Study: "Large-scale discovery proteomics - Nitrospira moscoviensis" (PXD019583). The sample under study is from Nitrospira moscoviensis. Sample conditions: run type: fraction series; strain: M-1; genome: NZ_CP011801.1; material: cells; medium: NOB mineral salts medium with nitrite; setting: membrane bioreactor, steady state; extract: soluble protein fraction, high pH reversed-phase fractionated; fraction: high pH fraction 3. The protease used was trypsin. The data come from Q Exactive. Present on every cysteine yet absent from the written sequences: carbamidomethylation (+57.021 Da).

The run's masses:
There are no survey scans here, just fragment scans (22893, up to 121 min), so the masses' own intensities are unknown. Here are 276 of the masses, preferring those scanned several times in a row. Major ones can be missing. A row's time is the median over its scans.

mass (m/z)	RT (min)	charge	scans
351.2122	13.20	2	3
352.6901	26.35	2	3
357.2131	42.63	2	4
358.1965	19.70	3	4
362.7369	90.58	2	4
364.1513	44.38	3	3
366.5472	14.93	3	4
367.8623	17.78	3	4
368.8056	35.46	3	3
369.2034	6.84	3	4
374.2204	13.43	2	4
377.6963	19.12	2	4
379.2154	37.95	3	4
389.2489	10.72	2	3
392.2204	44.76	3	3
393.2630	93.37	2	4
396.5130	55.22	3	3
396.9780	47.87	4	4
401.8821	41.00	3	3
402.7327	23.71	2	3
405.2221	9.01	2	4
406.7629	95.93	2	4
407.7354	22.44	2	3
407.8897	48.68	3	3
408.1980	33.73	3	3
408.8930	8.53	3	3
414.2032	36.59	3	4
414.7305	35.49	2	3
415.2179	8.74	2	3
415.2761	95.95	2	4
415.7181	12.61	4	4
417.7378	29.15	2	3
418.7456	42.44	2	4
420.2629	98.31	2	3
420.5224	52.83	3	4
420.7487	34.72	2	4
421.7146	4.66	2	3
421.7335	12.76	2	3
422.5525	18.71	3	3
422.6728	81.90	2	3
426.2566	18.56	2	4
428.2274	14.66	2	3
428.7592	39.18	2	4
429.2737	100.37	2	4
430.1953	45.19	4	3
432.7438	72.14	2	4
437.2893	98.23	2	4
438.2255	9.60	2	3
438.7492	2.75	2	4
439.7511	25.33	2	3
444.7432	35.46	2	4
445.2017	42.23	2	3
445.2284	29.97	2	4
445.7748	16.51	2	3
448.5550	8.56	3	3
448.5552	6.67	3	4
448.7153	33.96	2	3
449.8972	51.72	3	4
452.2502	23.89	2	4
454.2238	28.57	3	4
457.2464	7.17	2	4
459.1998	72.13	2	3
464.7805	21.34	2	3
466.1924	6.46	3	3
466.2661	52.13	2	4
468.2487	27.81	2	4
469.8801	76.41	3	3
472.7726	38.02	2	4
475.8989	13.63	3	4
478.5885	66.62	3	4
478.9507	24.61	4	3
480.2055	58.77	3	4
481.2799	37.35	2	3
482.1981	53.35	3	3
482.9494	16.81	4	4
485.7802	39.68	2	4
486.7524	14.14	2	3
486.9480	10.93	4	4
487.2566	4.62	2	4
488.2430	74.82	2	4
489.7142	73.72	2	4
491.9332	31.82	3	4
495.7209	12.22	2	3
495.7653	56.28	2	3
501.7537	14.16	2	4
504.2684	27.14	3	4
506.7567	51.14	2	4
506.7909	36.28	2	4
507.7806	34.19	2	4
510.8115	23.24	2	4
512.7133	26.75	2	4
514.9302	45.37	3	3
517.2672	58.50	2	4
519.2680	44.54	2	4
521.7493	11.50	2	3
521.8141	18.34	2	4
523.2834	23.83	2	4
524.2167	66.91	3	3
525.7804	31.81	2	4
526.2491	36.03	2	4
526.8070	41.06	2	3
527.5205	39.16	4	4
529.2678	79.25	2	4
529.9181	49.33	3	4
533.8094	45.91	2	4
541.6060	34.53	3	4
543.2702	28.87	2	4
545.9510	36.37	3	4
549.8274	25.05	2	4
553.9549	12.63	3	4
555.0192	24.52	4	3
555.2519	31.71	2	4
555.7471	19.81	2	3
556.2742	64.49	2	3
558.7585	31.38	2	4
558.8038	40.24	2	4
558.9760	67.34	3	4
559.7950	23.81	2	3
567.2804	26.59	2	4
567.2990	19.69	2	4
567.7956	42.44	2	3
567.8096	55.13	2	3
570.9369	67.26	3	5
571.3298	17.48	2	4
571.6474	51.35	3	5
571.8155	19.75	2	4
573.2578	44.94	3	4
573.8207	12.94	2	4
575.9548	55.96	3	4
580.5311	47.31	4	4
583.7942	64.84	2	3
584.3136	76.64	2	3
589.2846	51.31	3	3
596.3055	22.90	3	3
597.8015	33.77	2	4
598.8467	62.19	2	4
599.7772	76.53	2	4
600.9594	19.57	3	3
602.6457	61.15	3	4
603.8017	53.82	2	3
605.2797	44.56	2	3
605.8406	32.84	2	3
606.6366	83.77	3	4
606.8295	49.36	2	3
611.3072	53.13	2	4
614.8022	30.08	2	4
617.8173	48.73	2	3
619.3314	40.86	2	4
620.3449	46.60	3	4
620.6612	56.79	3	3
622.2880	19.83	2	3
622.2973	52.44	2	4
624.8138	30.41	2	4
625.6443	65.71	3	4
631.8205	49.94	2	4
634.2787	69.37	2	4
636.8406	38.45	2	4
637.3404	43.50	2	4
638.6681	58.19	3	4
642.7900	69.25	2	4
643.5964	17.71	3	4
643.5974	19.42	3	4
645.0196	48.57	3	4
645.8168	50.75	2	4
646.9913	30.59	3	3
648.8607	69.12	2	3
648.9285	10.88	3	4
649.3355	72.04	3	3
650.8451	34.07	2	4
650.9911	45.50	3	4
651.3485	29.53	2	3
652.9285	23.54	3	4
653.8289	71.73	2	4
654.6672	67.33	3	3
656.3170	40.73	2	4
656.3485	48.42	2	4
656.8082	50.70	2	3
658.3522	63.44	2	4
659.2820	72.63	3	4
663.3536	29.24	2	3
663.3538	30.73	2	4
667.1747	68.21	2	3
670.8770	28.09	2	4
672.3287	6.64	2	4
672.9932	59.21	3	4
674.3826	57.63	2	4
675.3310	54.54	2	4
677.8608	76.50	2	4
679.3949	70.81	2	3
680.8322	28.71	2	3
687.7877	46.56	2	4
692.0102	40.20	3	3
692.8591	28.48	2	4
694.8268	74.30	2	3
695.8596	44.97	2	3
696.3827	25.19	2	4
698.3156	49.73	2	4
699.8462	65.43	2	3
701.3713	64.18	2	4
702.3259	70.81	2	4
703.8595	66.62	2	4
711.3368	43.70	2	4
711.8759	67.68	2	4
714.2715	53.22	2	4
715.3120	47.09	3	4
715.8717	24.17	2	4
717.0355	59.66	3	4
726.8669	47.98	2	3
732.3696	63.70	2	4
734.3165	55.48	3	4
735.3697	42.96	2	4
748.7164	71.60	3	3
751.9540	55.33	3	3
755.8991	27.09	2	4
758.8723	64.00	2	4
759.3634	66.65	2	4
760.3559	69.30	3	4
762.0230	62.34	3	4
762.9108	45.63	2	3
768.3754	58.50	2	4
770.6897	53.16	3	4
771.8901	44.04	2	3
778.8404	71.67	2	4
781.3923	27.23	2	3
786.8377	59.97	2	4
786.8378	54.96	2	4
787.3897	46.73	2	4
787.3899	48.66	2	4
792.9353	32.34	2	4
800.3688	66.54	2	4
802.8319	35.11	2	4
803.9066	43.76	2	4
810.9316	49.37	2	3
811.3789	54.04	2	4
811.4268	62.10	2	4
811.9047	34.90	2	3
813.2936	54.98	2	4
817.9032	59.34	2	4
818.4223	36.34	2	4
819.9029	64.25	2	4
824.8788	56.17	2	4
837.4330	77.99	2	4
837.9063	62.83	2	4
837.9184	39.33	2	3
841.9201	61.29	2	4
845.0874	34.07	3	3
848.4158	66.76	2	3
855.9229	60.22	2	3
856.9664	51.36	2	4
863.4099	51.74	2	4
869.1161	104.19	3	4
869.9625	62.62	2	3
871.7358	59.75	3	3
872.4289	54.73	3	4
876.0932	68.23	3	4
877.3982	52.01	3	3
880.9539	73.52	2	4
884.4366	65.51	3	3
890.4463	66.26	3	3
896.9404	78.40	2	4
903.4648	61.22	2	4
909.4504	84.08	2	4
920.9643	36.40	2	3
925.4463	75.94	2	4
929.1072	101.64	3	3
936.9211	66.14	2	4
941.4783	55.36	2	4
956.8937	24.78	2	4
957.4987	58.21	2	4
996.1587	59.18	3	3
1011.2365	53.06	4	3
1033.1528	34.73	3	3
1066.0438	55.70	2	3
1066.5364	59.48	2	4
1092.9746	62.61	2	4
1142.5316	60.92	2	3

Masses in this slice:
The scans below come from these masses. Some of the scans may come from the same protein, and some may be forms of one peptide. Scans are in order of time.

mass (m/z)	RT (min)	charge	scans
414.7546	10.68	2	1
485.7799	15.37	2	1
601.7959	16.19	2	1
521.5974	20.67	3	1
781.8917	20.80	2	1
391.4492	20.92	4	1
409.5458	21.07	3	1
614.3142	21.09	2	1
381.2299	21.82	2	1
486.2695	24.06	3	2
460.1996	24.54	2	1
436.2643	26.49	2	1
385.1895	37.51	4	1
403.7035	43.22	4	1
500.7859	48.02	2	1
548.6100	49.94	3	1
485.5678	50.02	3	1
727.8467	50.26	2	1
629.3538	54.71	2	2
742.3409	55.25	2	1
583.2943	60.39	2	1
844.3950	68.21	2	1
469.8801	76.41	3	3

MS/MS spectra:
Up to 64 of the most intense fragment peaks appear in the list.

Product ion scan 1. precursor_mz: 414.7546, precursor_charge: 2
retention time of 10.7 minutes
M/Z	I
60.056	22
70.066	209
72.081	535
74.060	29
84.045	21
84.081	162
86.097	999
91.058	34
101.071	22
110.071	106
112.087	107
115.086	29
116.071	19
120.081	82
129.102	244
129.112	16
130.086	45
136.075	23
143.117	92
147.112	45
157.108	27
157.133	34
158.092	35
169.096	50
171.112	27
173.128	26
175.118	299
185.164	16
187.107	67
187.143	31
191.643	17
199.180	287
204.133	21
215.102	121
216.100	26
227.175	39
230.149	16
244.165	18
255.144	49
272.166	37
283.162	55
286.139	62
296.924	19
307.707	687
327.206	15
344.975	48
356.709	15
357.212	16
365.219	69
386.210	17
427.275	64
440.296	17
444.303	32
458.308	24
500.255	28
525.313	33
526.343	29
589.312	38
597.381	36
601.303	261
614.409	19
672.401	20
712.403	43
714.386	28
Possible identities: {"VDAVLRR": 0.98}
From: Putative Tol-Pal system protein YbgF (NITMOv2_3693, A0A0K2GGJ8)
Explained peaks:
* 86.097 = L/I immonium
* 307.707 = y5(2+)
* 72.081 = V immonium
* 175.118 = y1
* 215.102 = b2
* 112.087 = R-17 immonium
* 143.117 = int AV-28
* 365.219 = y6(2+)
* 187.107 = a2
* 427.275 = y3-17
* 286.139 = b3
* 712.403 = y6-17
* 597.381 = y5-17
* 158.092 = y1-17
* 444.303 = y3
* 526.343 = y4-17
* 157.108 = y1-18
* 171.112 = int AV
* 614.409 = y5
* 440.296 = int AVLR
* 129.112 = R immonium
* 356.709 = y6-17(2+)
Likely interfering peptide: LITNNPR, charge 2, m/z 414.24; its peaks: b2 227.175, y3 386.210, y4 500.255, y5 601.303, y6 714.386

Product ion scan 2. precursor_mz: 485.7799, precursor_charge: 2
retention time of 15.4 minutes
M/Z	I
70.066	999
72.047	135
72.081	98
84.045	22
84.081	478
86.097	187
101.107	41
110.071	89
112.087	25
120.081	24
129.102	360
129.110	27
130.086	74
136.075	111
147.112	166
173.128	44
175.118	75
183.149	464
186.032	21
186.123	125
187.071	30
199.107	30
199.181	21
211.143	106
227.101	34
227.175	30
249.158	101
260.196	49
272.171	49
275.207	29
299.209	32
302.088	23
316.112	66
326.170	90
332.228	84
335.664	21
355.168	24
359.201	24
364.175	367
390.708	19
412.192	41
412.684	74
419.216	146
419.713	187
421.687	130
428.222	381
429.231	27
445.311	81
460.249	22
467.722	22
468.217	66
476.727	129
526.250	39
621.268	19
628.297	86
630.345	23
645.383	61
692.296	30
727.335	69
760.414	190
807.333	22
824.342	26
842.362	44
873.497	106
Possible identities: {"PLDAELGKK": 0.99}
From: Uncharacterized protein (NITMOv2_1415, A0A0K2GB78)
Explained peaks:
* 70.066 = P immonium
* 84.081 = K-17 immonium
* 183.149 = a2
* 129.102 = y1-18
* 760.414 = y7
* 86.097 = L/I immonium
* 147.112 = y1
* 211.143 = b2
* 873.497 = y8
* 326.170 = b3
* 332.228 = y3
* 445.311 = y4
* 130.086 = y1-17
* 316.112 = int DAE
* 645.383 = y6
* 101.107 = K immonium
* 526.250 = b5
* 299.209 = int LGK
* 275.207 = y2
* 84.045 = E-18 immonium

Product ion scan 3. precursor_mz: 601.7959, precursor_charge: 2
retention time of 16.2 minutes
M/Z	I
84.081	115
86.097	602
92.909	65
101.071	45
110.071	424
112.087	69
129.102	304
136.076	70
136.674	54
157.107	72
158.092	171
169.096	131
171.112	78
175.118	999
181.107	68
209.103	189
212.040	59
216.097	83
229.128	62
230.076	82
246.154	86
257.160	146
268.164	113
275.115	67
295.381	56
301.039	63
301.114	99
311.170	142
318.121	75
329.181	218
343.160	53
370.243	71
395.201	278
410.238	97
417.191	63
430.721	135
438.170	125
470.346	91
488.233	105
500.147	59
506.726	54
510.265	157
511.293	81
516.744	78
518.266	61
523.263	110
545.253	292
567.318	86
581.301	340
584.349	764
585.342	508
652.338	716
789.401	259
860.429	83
Possible identities: {"IGGDAHAAYTAR": 0.99}
From: Uncharacterized protein (NITMOv2_1002, A0A0K2G9A6)
Explained peaks:
* 175.118 = y1
* 652.338 = y6
* 86.097 = L/I immonium
* 110.071 = H immonium
* 581.301 = y5
* 545.253 = y11(2+)
* 395.201 = y7(2+)
* 789.401 = y7
* 209.103 = int AH
* 158.092 = y1-17
* 510.265 = y4
* 430.721 = y8(2+)
* 488.233 = y9(2+)
* 301.114 = int GGDA
* 246.154 = y2
* 860.429 = y8
* 230.076 = int GGD
* 171.112 = b2
* 516.744 = y10(2+)
* 157.107 = y1-18
* 136.076 = Y immonium
* 112.087 = R-17 immonium
* 181.107 = int AH-28
* 229.128 = y2-17
* 343.160 = b4

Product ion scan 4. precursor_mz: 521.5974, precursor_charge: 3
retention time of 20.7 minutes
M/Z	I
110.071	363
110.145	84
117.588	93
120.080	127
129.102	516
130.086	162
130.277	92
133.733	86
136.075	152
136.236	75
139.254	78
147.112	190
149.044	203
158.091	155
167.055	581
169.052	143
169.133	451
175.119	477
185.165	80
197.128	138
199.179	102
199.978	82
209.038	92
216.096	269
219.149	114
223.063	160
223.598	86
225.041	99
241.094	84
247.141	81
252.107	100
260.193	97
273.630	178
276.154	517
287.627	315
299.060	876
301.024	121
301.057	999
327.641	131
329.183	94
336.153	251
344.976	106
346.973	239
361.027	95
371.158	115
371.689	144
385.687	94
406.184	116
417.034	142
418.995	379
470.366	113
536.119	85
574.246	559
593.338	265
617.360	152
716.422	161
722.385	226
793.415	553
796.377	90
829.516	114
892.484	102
Possible identities: {"HNHGQPVAEGVVYR": 0.99}
From: Uncharacterized protein (NITMOv2_3243, A0A0K2GFA2)
Explained peaks:
* 574.246 = b5
* 793.415 = y7
* 175.119 = y1
* 110.071 = H immonium
* 287.627 = b5(2+)
* 593.338 = y5
* 336.153 = b6(2+)
* 722.385 = y6
* 158.091 = y1-17
* 136.075 = Y immonium
* 327.641 = b6-17(2+)
* 371.158 = b3-18
* 892.484 = y8
* 252.107 = b2
* 385.687 = b7(2+)
* 223.598 = b4(2+)

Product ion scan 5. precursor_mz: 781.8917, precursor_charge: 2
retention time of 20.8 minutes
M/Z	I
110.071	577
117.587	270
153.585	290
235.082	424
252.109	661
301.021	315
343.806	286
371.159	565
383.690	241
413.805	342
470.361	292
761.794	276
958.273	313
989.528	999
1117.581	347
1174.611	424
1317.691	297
Possible identities: {"HNHGQPVAEGVVYR": 0.90}
From: Uncharacterized protein (NITMOv2_3243, A0A0K2GFA2)
Explained peaks:
* 989.528 = y9
* 252.109 = b2
* 110.071 = H immonium
* 371.159 = b3-18
* 235.082 = b2-17
* 1174.611 = y11
* 1117.581 = y10

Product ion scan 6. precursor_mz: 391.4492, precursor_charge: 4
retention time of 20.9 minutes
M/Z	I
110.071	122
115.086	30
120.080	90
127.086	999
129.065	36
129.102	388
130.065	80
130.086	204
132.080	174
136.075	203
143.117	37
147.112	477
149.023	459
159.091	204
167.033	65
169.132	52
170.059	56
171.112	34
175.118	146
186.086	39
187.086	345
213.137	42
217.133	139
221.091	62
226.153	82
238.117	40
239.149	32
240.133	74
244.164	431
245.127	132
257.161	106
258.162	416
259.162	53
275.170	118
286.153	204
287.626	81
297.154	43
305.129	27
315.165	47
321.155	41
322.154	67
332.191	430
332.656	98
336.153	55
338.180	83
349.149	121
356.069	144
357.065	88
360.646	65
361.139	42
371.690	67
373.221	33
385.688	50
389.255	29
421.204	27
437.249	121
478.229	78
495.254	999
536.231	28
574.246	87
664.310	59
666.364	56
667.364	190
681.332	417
The same neutral mass as scan 4, at another charge and at about the same time. Recurring here: scan 4's b5, b5(2+), b6(2+), b7(2+) and y1.
Possible identities: {"HNHGQPVAEGVVYR": 0.90}
From: Uncharacterized protein (NITMOv2_3243, A0A0K2GFA2)
Explained peaks:
* 136.075 = Y immonium
* 175.118 = y1
* 110.071 = H immonium
* 437.249 = y3
* 574.246 = b5
* 338.180 = y2
* 287.626 = b5(2+)
* 336.153 = b6(2+)
* 385.688 = b7(2+)
* 321.155 = y2-17
* 421.204 = b8(2+)

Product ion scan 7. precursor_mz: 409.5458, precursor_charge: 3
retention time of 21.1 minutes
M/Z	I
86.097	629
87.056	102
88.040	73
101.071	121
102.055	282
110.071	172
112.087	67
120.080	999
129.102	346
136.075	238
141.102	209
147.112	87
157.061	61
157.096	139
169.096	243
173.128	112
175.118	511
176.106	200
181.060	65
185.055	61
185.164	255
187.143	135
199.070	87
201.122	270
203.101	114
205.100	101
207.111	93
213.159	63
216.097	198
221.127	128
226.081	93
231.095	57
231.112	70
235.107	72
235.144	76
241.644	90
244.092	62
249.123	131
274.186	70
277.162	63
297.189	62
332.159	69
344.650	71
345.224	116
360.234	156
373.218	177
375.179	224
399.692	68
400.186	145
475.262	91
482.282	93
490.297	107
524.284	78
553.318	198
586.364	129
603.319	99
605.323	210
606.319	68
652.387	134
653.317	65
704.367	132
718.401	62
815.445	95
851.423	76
Possible identities: {"NEPAYVAHVAR": 0.98}
From: Putative deoxyribonuclease YabD (yabD, A0A0K2GG65)
Explained peaks:
* 175.118 = y1
* 102.055 = E immonium
* 136.075 = Y immonium
* 553.318 = y5
* 216.097 = a2
* 110.071 = H immonium
* 652.387 = y6
* 345.224 = y3
* 87.056 = a1
* 815.445 = y7
* 482.282 = y4
* 226.081 = b2-18
* 241.644 = y4(2+)
* 332.159 = int PAY
* 112.087 = R-17 immonium
* 277.162 = y5(2+)
* 244.092 = b2
Likely interfering peptide: FTEFTQDGKR, charge 3, m/z 410.20; its peaks: b2 249.123, y3 360.234, y4 475.262, y5 603.319, y6 704.367

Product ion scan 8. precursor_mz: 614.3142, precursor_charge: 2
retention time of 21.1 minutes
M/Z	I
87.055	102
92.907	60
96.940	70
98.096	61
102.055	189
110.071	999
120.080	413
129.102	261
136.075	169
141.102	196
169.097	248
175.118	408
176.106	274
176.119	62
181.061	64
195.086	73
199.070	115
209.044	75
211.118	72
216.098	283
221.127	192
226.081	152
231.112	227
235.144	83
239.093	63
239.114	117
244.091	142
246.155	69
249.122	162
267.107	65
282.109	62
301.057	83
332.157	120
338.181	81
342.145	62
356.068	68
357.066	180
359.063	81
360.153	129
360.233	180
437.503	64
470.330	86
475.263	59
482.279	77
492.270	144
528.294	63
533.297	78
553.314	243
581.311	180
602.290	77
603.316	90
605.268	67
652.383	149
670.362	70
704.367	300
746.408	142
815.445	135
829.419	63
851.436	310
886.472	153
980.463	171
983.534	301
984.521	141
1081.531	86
Possible identities: {"NEPAYVAHVAR isolated at M+1": 0.99}
From: Putative deoxyribonuclease YabD (yabD, A0A0K2GG65)
Explained peaks:
* 110.071 = H immonium
* 175.118 = y1
* 983.534 = y9
* 216.098 = a2
* 553.314 = y5
* 102.055 = E immonium
* 136.075 = Y immonium
* 226.081 = b2-18
* 652.383 = y6
* 492.270 = y9(2+)
* 244.091 = b2
* 815.445 = y7
* 332.157 = int PAY
* 87.055 = a1
* 482.279 = y4
* 246.155 = y2
* 176.119 = y1 isotope

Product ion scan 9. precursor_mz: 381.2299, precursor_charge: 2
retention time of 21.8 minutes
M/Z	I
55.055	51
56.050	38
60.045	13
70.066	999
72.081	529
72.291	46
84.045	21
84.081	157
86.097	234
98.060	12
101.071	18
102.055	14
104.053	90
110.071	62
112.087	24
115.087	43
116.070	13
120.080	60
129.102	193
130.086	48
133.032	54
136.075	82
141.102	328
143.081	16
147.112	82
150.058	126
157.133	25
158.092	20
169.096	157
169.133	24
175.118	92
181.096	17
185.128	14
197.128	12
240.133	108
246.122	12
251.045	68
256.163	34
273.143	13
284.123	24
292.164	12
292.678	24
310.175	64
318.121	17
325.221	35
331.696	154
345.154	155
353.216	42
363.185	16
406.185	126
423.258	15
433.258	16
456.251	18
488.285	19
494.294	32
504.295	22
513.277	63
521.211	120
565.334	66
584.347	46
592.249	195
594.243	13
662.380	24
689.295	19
Possible identities: {"VPAALYK": 0.99}
From: Putative Tol-Pal system protein YbgF (NITMOv2_3693, A0A0K2GGJ8)
Explained peaks:
* 70.066 = P immonium
* 72.081 = V immonium
* 141.102 = int PA-28
* 86.097 = L/I immonium
* 129.102 = y1-18
* 169.096 = int PA
* 84.081 = K-17 immonium
* 331.696 = y6(2+)
* 240.133 = int PAA
* 136.075 = Y immonium
* 147.112 = y1
* 565.334 = y5
* 310.175 = y2
* 130.086 = y1-17
* 115.087 = int AA-28
* 353.216 = int PAAL
* 256.163 = int AAL
* 494.294 = y4
* 157.133 = int AL-28
* 169.133 = a2
* 662.380 = y6
* 143.081 = int AA
* 423.258 = y3
* 185.128 = int AL
* 197.128 = b2
* 292.164 = y2-18

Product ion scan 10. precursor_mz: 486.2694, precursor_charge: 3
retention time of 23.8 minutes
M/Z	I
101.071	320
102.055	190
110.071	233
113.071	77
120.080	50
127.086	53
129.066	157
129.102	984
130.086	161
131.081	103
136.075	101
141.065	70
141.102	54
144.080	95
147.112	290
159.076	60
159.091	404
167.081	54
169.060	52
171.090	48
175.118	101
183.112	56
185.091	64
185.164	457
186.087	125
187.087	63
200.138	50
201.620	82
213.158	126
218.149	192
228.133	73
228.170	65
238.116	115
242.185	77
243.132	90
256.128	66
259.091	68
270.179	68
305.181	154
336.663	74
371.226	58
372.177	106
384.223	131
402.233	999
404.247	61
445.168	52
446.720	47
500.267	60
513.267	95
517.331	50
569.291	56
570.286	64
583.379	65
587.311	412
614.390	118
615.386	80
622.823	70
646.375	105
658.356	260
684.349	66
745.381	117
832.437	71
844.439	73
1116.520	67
Possible identities: {"LVKLEESAGQPSAK": 0.99}
From: Putative Tol-Pal system protein YbgF (NITMOv2_3693, A0A0K2GGJ8)
Explained peaks:
* 402.233 = y4
* 129.102 = y1-18
* 185.164 = a2
* 587.311 = y6
* 101.071 = Q immonium
* 147.112 = y1
* 218.149 = y2
* 102.055 = E immonium
* 130.086 = y1-17
* 129.066 = int AG
* 305.181 = y3
* 384.223 = y4-18
* 213.158 = b2
* 186.087 = int GQ
* 745.381 = y8
* 238.116 = int PSA-18
* 372.177 = int LEE
* 131.081 = int SA-28
* 513.267 = y5-17
* 243.132 = int LE
* 201.620 = y4(2+)
* 242.185 = int KL
* 622.823 = y12(2+)
* 141.065 = int SA-18
* 259.091 = int EE
* 256.128 = int PSA
* 228.170 = int VK
* 583.379 = b5
* 185.091 = int PS
* 570.286 = y6-17
* 159.076 = int SA
* 500.267 = int KLEE
* 371.226 = int KLE
* 167.081 = int PS-18
* 200.138 = y2-18

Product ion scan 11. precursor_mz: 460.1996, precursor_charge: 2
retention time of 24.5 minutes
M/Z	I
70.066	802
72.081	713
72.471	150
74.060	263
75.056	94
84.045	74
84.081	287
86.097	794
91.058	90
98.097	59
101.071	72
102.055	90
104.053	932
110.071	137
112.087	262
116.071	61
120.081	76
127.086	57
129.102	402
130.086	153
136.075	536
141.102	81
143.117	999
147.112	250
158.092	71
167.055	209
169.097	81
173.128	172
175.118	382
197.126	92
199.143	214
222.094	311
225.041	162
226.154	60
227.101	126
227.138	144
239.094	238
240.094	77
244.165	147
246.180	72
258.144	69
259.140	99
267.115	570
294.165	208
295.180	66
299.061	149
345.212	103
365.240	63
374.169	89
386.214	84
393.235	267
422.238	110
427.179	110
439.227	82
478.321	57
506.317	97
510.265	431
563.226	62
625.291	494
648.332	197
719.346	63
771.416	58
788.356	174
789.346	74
Possible identities: {"MYDAYTR": 0.99}
From: Proline--tRNA ligase (proS, A0A0K2GAC6)
Explained peaks:
* 104.053 = M immonium
* 267.115 = a2
* 136.075 = Y immonium
* 625.291 = y5
* 510.265 = y4
* 175.118 = y1
* 74.060 = T immonium
* 112.087 = R-17 immonium
* 788.356 = y6
* 259.140 = y2-17
* 439.227 = y3
* 158.092 = y1-17

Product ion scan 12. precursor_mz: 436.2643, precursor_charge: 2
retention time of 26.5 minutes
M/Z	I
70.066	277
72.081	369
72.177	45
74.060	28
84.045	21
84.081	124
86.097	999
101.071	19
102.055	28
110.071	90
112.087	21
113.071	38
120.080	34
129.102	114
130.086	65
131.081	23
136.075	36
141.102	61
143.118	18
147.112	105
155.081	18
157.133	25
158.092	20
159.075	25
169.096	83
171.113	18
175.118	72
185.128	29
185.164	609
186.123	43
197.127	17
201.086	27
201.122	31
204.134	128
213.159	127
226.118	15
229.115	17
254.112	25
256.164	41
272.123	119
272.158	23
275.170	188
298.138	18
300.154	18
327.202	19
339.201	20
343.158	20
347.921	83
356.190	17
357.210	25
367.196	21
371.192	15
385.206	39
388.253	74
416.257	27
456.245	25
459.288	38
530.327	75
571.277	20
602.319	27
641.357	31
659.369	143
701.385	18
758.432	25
Possible identities: {"LVEAALAGK": 0.99}
From: Chromosomal partitioning protein ParB (parB, A0A0K2G720)
Explained peaks:
* 86.097 = L/I immonium
* 185.164 = a2
* 72.081 = V immonium
* 275.170 = y3
* 659.369 = y7
* 204.134 = y2
* 213.159 = b2
* 84.081 = K-17 immonium
* 272.123 = int EAA
* 129.102 = y1-18
* 147.112 = y1
* 530.327 = y6
* 388.253 = y4
* 130.086 = y1-17
* 186.123 = y2-18
* 256.164 = int AAL
* 385.206 = int EAAL
* 459.288 = y5
* 201.122 = int VE-28
* 641.357 = y7-18
* 185.128 = int AL
* 102.055 = E immonium
* 201.086 = int EA
* 758.432 = y8
* 254.112 = int EAA-18
* 157.133 = int AL-28
* 84.045 = E-18 immonium
* 327.202 = int AALA
* 300.154 = int VEA
* 229.115 = int VE
* 371.192 = int VEAA

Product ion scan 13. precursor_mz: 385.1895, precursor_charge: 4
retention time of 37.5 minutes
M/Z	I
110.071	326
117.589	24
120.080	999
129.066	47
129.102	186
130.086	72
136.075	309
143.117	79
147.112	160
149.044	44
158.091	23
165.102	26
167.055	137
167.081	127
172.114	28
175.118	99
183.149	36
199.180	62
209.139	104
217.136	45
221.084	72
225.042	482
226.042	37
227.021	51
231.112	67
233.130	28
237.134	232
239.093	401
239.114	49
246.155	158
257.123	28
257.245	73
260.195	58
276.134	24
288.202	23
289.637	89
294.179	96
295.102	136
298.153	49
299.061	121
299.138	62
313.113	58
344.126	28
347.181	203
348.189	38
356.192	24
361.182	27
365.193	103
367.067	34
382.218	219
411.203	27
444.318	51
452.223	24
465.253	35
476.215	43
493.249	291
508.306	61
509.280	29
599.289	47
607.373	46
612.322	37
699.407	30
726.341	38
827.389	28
Possible identities: {"MLIDTHTHLDDAR": 0.90}
From: Putative deoxyribonuclease YabD (yabD, A0A0K2GG65)
Explained peaks:
* 110.071 = H immonium
* 246.155 = y2
* 175.118 = y1
* 217.136 = a2
* 476.215 = y4
* 726.341 = y6
* 827.389 = y7
* 361.182 = y3
* 158.091 = y1-17

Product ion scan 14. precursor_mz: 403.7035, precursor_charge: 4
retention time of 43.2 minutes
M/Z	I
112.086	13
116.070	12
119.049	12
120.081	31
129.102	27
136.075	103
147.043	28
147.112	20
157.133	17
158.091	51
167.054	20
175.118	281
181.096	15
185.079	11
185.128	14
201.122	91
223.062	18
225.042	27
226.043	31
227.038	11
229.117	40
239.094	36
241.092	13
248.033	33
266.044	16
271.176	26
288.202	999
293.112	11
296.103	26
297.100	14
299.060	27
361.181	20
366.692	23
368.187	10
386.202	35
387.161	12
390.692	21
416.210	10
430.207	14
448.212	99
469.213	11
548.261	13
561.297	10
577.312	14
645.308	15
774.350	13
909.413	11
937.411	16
Possible identities: {"RKGDGMYELISGER isolated at M+1": 0.90}
From: Chromosomal partitioning protein ParB (parB, A0A0K2G720)
Explained peaks:
* 175.118 = y1
* 136.075 = Y immonium
* 448.212 = y4
* 158.091 = y1-17
* 361.181 = y3
* 937.411 = b8
* 181.096 = y3(2+)
* 645.308 = b6
* 430.207 = y4-18
* 112.086 = R-17 immonium
* 469.213 = b8(2+)
* 561.297 = y5

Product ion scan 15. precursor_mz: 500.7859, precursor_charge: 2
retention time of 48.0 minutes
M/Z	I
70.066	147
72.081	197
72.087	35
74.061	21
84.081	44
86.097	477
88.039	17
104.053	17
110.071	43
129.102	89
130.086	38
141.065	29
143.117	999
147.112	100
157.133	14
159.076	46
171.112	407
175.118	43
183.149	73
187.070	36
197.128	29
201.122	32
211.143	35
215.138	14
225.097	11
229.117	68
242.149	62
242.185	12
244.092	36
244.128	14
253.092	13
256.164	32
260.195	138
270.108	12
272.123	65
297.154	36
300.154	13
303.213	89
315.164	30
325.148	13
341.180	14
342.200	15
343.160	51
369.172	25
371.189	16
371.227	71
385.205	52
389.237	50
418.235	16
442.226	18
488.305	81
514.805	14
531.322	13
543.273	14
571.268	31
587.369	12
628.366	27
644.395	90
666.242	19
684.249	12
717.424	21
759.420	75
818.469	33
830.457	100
Possible identities: {"GLADGVVEIK": 0.99}
From: Proline--tRNA ligase (proS, A0A0K2GAC6)
Explained peaks:
* 143.117 = a2
* 86.097 = L/I immonium
* 171.112 = b2
* 72.081 = V immonium
* 260.195 = y2
* 147.112 = y1
* 830.457 = y8
* 644.395 = y6
* 129.102 = y1-18
* 488.305 = y4
* 759.420 = y7
* 371.227 = y3-18
* 229.117 = int VE
* 272.123 = int DGV
* 242.149 = b3
* 385.205 = int GVVE
* 343.160 = int ADGV
* 389.237 = y3
* 159.076 = int AD-28
* 84.081 = K-17 immonium
* 130.086 = y1-17
* 244.092 = int ADG
* 187.070 = int AD
* 201.122 = int VE-28
* 256.164 = int GVV
* 88.039 = D immonium
* 371.189 = int DGVV
* 342.200 = int VEI
* 300.154 = int LAD
* 587.369 = y5
* 242.185 = y2-18

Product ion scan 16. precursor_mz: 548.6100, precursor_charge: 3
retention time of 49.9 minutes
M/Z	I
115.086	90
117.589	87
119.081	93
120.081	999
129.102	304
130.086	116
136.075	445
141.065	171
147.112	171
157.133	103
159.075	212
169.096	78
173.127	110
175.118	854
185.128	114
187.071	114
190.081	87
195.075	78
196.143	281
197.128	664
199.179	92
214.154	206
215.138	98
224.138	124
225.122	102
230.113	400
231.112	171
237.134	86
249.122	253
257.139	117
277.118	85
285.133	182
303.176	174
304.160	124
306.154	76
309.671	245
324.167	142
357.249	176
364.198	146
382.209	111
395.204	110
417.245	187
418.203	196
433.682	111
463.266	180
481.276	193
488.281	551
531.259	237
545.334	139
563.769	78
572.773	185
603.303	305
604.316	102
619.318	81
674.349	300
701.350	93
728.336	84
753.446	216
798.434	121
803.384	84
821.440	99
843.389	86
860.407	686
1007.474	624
Possible identities: {"QLASVHFGEADAIER isolated at M+1": 0.99}
From: Putative deoxyribonuclease YabD (yabD, A0A0K2GG65)
Explained peaks:
* 120.081 = F immonium
* 175.118 = y1
* 860.407 = y8
* 1007.474 = y9
* 488.281 = y4
* 603.303 = y5
* 674.349 = y6
* 309.671 = b6-18(2+)
* 159.075 = int AS
* 214.154 = a2
* 481.276 = b5-18
* 417.245 = y3
* 572.773 = y10(2+)
* 285.133 = int HF
* 141.065 = int AS-18
* 324.167 = int SVH
* 224.138 = b2-18
* 304.160 = y2
* 257.139 = int HF-28
* 187.071 = int GE
* 185.128 = int LA
* 382.209 = b4-18
* 395.204 = int ASVH
* 157.133 = int LA-28
* 225.122 = b2-17
* 701.350 = y13(2+)
* 237.134 = int VH
* 843.389 = y8-17
* 803.384 = y7
* 619.318 = b6-17
* 563.769 = y10-18(2+)
* 306.154 = int SVH-18

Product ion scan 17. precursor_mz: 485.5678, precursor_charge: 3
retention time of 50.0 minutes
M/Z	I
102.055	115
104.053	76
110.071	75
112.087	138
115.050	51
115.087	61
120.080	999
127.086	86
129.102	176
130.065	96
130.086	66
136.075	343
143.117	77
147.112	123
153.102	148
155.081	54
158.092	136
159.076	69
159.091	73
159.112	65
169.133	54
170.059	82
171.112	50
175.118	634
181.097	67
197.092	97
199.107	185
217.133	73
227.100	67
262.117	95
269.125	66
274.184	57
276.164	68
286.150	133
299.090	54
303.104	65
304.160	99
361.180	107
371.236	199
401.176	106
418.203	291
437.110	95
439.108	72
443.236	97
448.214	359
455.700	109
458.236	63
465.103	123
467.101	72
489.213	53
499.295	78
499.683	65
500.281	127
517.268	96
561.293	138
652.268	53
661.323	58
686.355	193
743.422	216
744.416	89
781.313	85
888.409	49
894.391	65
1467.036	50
Possible identities: {"KGDGMYELISGER": 0.99}
From: Chromosomal partitioning protein ParB (parB, A0A0K2G720)
Explained peaks:
* 175.118 = y1
* 448.214 = y4
* 136.075 = Y immonium
* 112.087 = R-17 immonium
* 561.293 = y5
* 158.092 = y1-17
* 286.150 = y2-18
* 102.055 = E immonium
* 361.180 = y3
* 304.160 = y2
* 781.313 = b7
* 104.053 = M immonium
* 181.097 = y3(2+)
* 894.391 = b8
* 489.213 = b5
* 652.268 = b6

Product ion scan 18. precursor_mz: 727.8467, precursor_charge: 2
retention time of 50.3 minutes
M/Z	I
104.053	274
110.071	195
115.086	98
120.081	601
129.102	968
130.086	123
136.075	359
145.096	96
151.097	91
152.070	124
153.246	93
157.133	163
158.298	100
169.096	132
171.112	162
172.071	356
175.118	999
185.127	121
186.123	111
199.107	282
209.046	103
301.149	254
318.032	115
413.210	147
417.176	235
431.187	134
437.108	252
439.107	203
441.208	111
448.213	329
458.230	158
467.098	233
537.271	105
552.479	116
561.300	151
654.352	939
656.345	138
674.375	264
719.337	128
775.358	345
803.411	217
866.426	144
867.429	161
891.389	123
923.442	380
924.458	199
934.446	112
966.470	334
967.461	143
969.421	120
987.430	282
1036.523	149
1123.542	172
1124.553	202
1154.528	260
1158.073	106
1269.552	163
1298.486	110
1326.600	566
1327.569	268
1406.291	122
The same neutral mass as scan 17, in a different charge state and at about the same time. The peaks in common include scan 17's y1, y4 and y5.
Possible identities: {"KGDGMYELISGER": 0.99}
From: Chromosomal partitioning protein ParB (parB, A0A0K2G720)
Explained peaks:
* 175.118 = y1
* 1326.600 = y12
* 136.075 = Y immonium
* 448.213 = y4
* 104.053 = M immonium
* 674.375 = y6
* 1154.528 = y10
* 301.149 = b3
* 803.411 = y7
* 561.300 = y5
* 431.187 = y4-17
* 169.096 = b2-17
* 719.337 = parent-17(2+)
* 186.123 = b2

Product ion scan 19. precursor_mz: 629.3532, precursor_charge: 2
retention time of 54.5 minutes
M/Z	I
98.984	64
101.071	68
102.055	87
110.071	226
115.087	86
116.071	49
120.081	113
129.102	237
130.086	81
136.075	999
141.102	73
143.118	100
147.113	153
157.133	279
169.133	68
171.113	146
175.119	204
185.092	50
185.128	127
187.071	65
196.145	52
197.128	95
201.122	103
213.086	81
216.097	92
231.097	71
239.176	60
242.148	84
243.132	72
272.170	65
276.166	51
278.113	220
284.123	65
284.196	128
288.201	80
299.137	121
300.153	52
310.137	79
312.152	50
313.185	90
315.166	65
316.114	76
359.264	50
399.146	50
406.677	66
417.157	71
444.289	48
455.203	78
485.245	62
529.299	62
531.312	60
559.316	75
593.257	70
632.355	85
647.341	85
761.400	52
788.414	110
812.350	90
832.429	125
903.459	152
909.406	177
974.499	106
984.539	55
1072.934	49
Possible identities: {"LGLAAAETGDLVK": 0.99}
From: Putative Tol-Pal system protein YbgF (NITMOv2_3693, A0A0K2GGJ8)
Explained peaks:
* 129.102 = y1-18
* 147.113 = y1
* 171.113 = b2
* 284.196 = b3
* 832.429 = y8
* 974.499 = y10
* 143.118 = a2
* 102.055 = E immonium
* 632.355 = y6
* 130.086 = y1-17
* 531.312 = y5
* 761.400 = y7
* 359.264 = y3

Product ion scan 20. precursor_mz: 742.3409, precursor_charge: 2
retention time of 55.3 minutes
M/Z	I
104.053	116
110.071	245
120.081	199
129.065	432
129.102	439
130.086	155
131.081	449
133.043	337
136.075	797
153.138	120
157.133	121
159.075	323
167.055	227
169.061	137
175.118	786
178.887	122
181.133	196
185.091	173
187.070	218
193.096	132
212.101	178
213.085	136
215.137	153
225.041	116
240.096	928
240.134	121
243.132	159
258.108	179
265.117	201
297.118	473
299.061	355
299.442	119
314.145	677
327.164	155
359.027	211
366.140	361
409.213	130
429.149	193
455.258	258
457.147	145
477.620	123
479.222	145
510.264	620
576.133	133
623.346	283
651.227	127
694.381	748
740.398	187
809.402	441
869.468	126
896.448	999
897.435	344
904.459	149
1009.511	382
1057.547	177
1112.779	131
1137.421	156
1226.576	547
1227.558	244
Possible identities: {"EQGCLSDAITAYR": 0.99}
From: Uncharacterized protein (NITMOv2_3243, A0A0K2GFA2)
Explained peaks:
* 896.448 = y8
* 240.096 = b2-18
* 136.075 = Y immonium
* 175.118 = y1
* 694.381 = y6
* 510.264 = y4
* 1226.576 = y11
* 297.118 = b3-18
* 809.402 = y7
* 1009.511 = y9
* 133.043 = C(cam) immonium
* 159.075 = int DA-28
* 623.346 = y5
* 187.070 = int DA
* 258.108 = b2
* 215.137 = int IT
* 457.147 = b4-18
* 409.213 = y3

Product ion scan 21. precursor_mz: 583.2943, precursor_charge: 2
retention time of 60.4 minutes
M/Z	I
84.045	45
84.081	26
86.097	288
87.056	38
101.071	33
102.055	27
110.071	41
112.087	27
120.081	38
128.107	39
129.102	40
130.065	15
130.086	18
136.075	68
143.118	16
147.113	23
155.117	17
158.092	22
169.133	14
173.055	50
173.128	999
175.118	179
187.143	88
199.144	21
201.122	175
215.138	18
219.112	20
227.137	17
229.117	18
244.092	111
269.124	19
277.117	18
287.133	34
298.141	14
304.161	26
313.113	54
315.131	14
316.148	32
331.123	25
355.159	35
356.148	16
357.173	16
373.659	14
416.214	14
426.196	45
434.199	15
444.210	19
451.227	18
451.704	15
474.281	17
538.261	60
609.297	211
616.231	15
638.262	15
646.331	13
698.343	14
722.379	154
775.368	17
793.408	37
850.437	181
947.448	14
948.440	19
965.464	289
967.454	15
Possible identities: {"SIDGAIASFER": 0.99}
From: Uncharacterized protein (NITMOv2_3243, A0A0K2GFA2)
Explained peaks:
* 173.128 = a2
* 965.464 = y9
* 86.097 = L/I immonium
* 609.297 = y5
* 850.437 = y8
* 175.118 = y1
* 201.122 = b2
* 722.379 = y6
* 244.092 = int DGA
* 538.261 = y4
* 173.055 = int DG
* 84.045 = E-18 immonium
* 426.196 = b5-18
* 120.081 = F immonium
* 355.159 = b4-18
* 287.133 = y2-17
* 316.148 = b3
* 102.055 = E immonium
* 112.087 = R-17 immonium
* 304.161 = y2
* 158.092 = y1-17
* 444.210 = b5
* 948.440 = y9-17
* 277.117 = int FE
* 229.117 = int ID
* 451.227 = y3
* 357.173 = int IDGA
* 434.199 = y3-17
* 416.214 = a5
* 298.141 = b3-18
* 947.448 = y9-18

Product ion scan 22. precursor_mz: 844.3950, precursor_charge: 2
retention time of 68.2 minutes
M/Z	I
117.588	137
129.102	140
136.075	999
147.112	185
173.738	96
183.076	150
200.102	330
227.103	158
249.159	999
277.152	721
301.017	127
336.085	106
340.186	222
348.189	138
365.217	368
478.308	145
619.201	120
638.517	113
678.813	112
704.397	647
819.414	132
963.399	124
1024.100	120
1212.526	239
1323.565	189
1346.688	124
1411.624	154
Possible identities: {"YLAQYDDDPEIAFK": 0.99}
From: Uncharacterized protein (NITMOv2_1002, A0A0K2G9A6)
Explained peaks:
* 249.159 = a2
* 136.075 = Y immonium
* 277.152 = b2
* 704.397 = y6
* 365.217 = y3
* 200.102 = int AQ
* 1212.526 = y10
* 340.186 = int PEI
* 1323.565 = b11
* 147.112 = y1
* 227.103 = int PE
* 1411.624 = y12
* 478.308 = y4
* 129.102 = y1-18
* 348.189 = b3
* 819.414 = y7

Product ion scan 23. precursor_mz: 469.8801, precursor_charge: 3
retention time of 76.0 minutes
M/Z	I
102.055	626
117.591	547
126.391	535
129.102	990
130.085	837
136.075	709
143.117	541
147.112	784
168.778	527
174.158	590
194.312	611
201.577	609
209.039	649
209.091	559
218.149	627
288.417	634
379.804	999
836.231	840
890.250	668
Possible identities: unassigned

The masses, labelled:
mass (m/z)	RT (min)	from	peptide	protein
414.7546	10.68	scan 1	VDAVLRR	Putative Tol-Pal system protein YbgF (A0A0K2GGJ8)
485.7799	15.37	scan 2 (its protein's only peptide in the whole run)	PLDAELGKK	Uncharacterized protein (A0A0K2GB78) (rests on one peptide)
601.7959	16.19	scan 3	IGGDAHAAYTAR	Uncharacterized protein (A0A0K2G9A6)
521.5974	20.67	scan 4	HNHGQPVAEGVVYR	Uncharacterized protein (A0A0K2GFA2)
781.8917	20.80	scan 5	HNHGQPVAEGVVYR	Uncharacterized protein (A0A0K2GFA2)
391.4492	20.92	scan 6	HNHGQPVAEGVVYR	Uncharacterized protein (A0A0K2GFA2)
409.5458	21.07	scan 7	NEPAYVAHVAR	yabD
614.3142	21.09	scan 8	NEPAYVAHVAR isolated at M+1	yabD
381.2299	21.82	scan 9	VPAALYK	Putative Tol-Pal system protein YbgF (A0A0K2GGJ8)
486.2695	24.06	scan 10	LVKLEESAGQPSAK	Putative Tol-Pal system protein YbgF (A0A0K2GGJ8)
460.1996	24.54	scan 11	MYDAYTR	proS
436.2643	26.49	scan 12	LVEAALAGK	parB
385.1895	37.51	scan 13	MLIDTHTHLDDAR	yabD
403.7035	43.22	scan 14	RKGDGMYELISGER isolated at M+1	parB
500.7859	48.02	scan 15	GLADGVVEIK	proS
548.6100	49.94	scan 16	QLASVHFGEADAIER isolated at M+1	yabD
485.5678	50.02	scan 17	KGDGMYELISGER	parB
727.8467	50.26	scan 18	KGDGMYELISGER	parB
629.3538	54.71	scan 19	LGLAAAETGDLVK	Putative Tol-Pal system protein YbgF (A0A0K2GGJ8)
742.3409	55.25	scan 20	EQGCLSDAITAYR	Uncharacterized protein (A0A0K2GFA2)
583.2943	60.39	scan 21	SIDGAIASFER	Uncharacterized protein (A0A0K2GFA2)
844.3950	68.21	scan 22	YLAQYDDDPEIAFK	Uncharacterized protein (A0A0K2G9A6)
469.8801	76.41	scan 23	unassigned	-

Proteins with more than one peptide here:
- Scans 1, 9, 10 and 19: 4 peptides of Putative Tol-Pal system protein YbgF (NITMOv2_3693, A0A0K2GGJ8). These scans cover residues 54-60, 91-104 and 211-230 of its 259 residues.
- Scans 3 and 22: 2 peptides of Uncharacterized protein (NITMOv2_1002, A0A0K2G9A6). These scans cover residues 88-101 and 481-492 of its 526 residues.
- Scans 4, 5, 6, 20 and 21: 3 peptides of Uncharacterized protein (NITMOv2_3243, A0A0K2GFA2). These scans cover residues 173-185, 210-220 and 260-273 of its 565 residues.
- Scans 7, 8, 13 and 16: 3 peptides of Putative deoxyribonuclease YabD (yabD, A0A0K2GG65). These scans cover residues 1-13 and 217-242 of its 258 residues.
- Scans 11 and 15: 2 peptides of Proline--tRNA ligase (proS, A0A0K2GAC6). These scans cover residues 177-183 and 531-540 of its 567 residues.
- Scans 12, 14, 17 and 18: 3 peptides of Chromosomal partitioning protein ParB (parB, A0A0K2G720). These scans cover residues 72-85 and 217-225 of its 282 residues.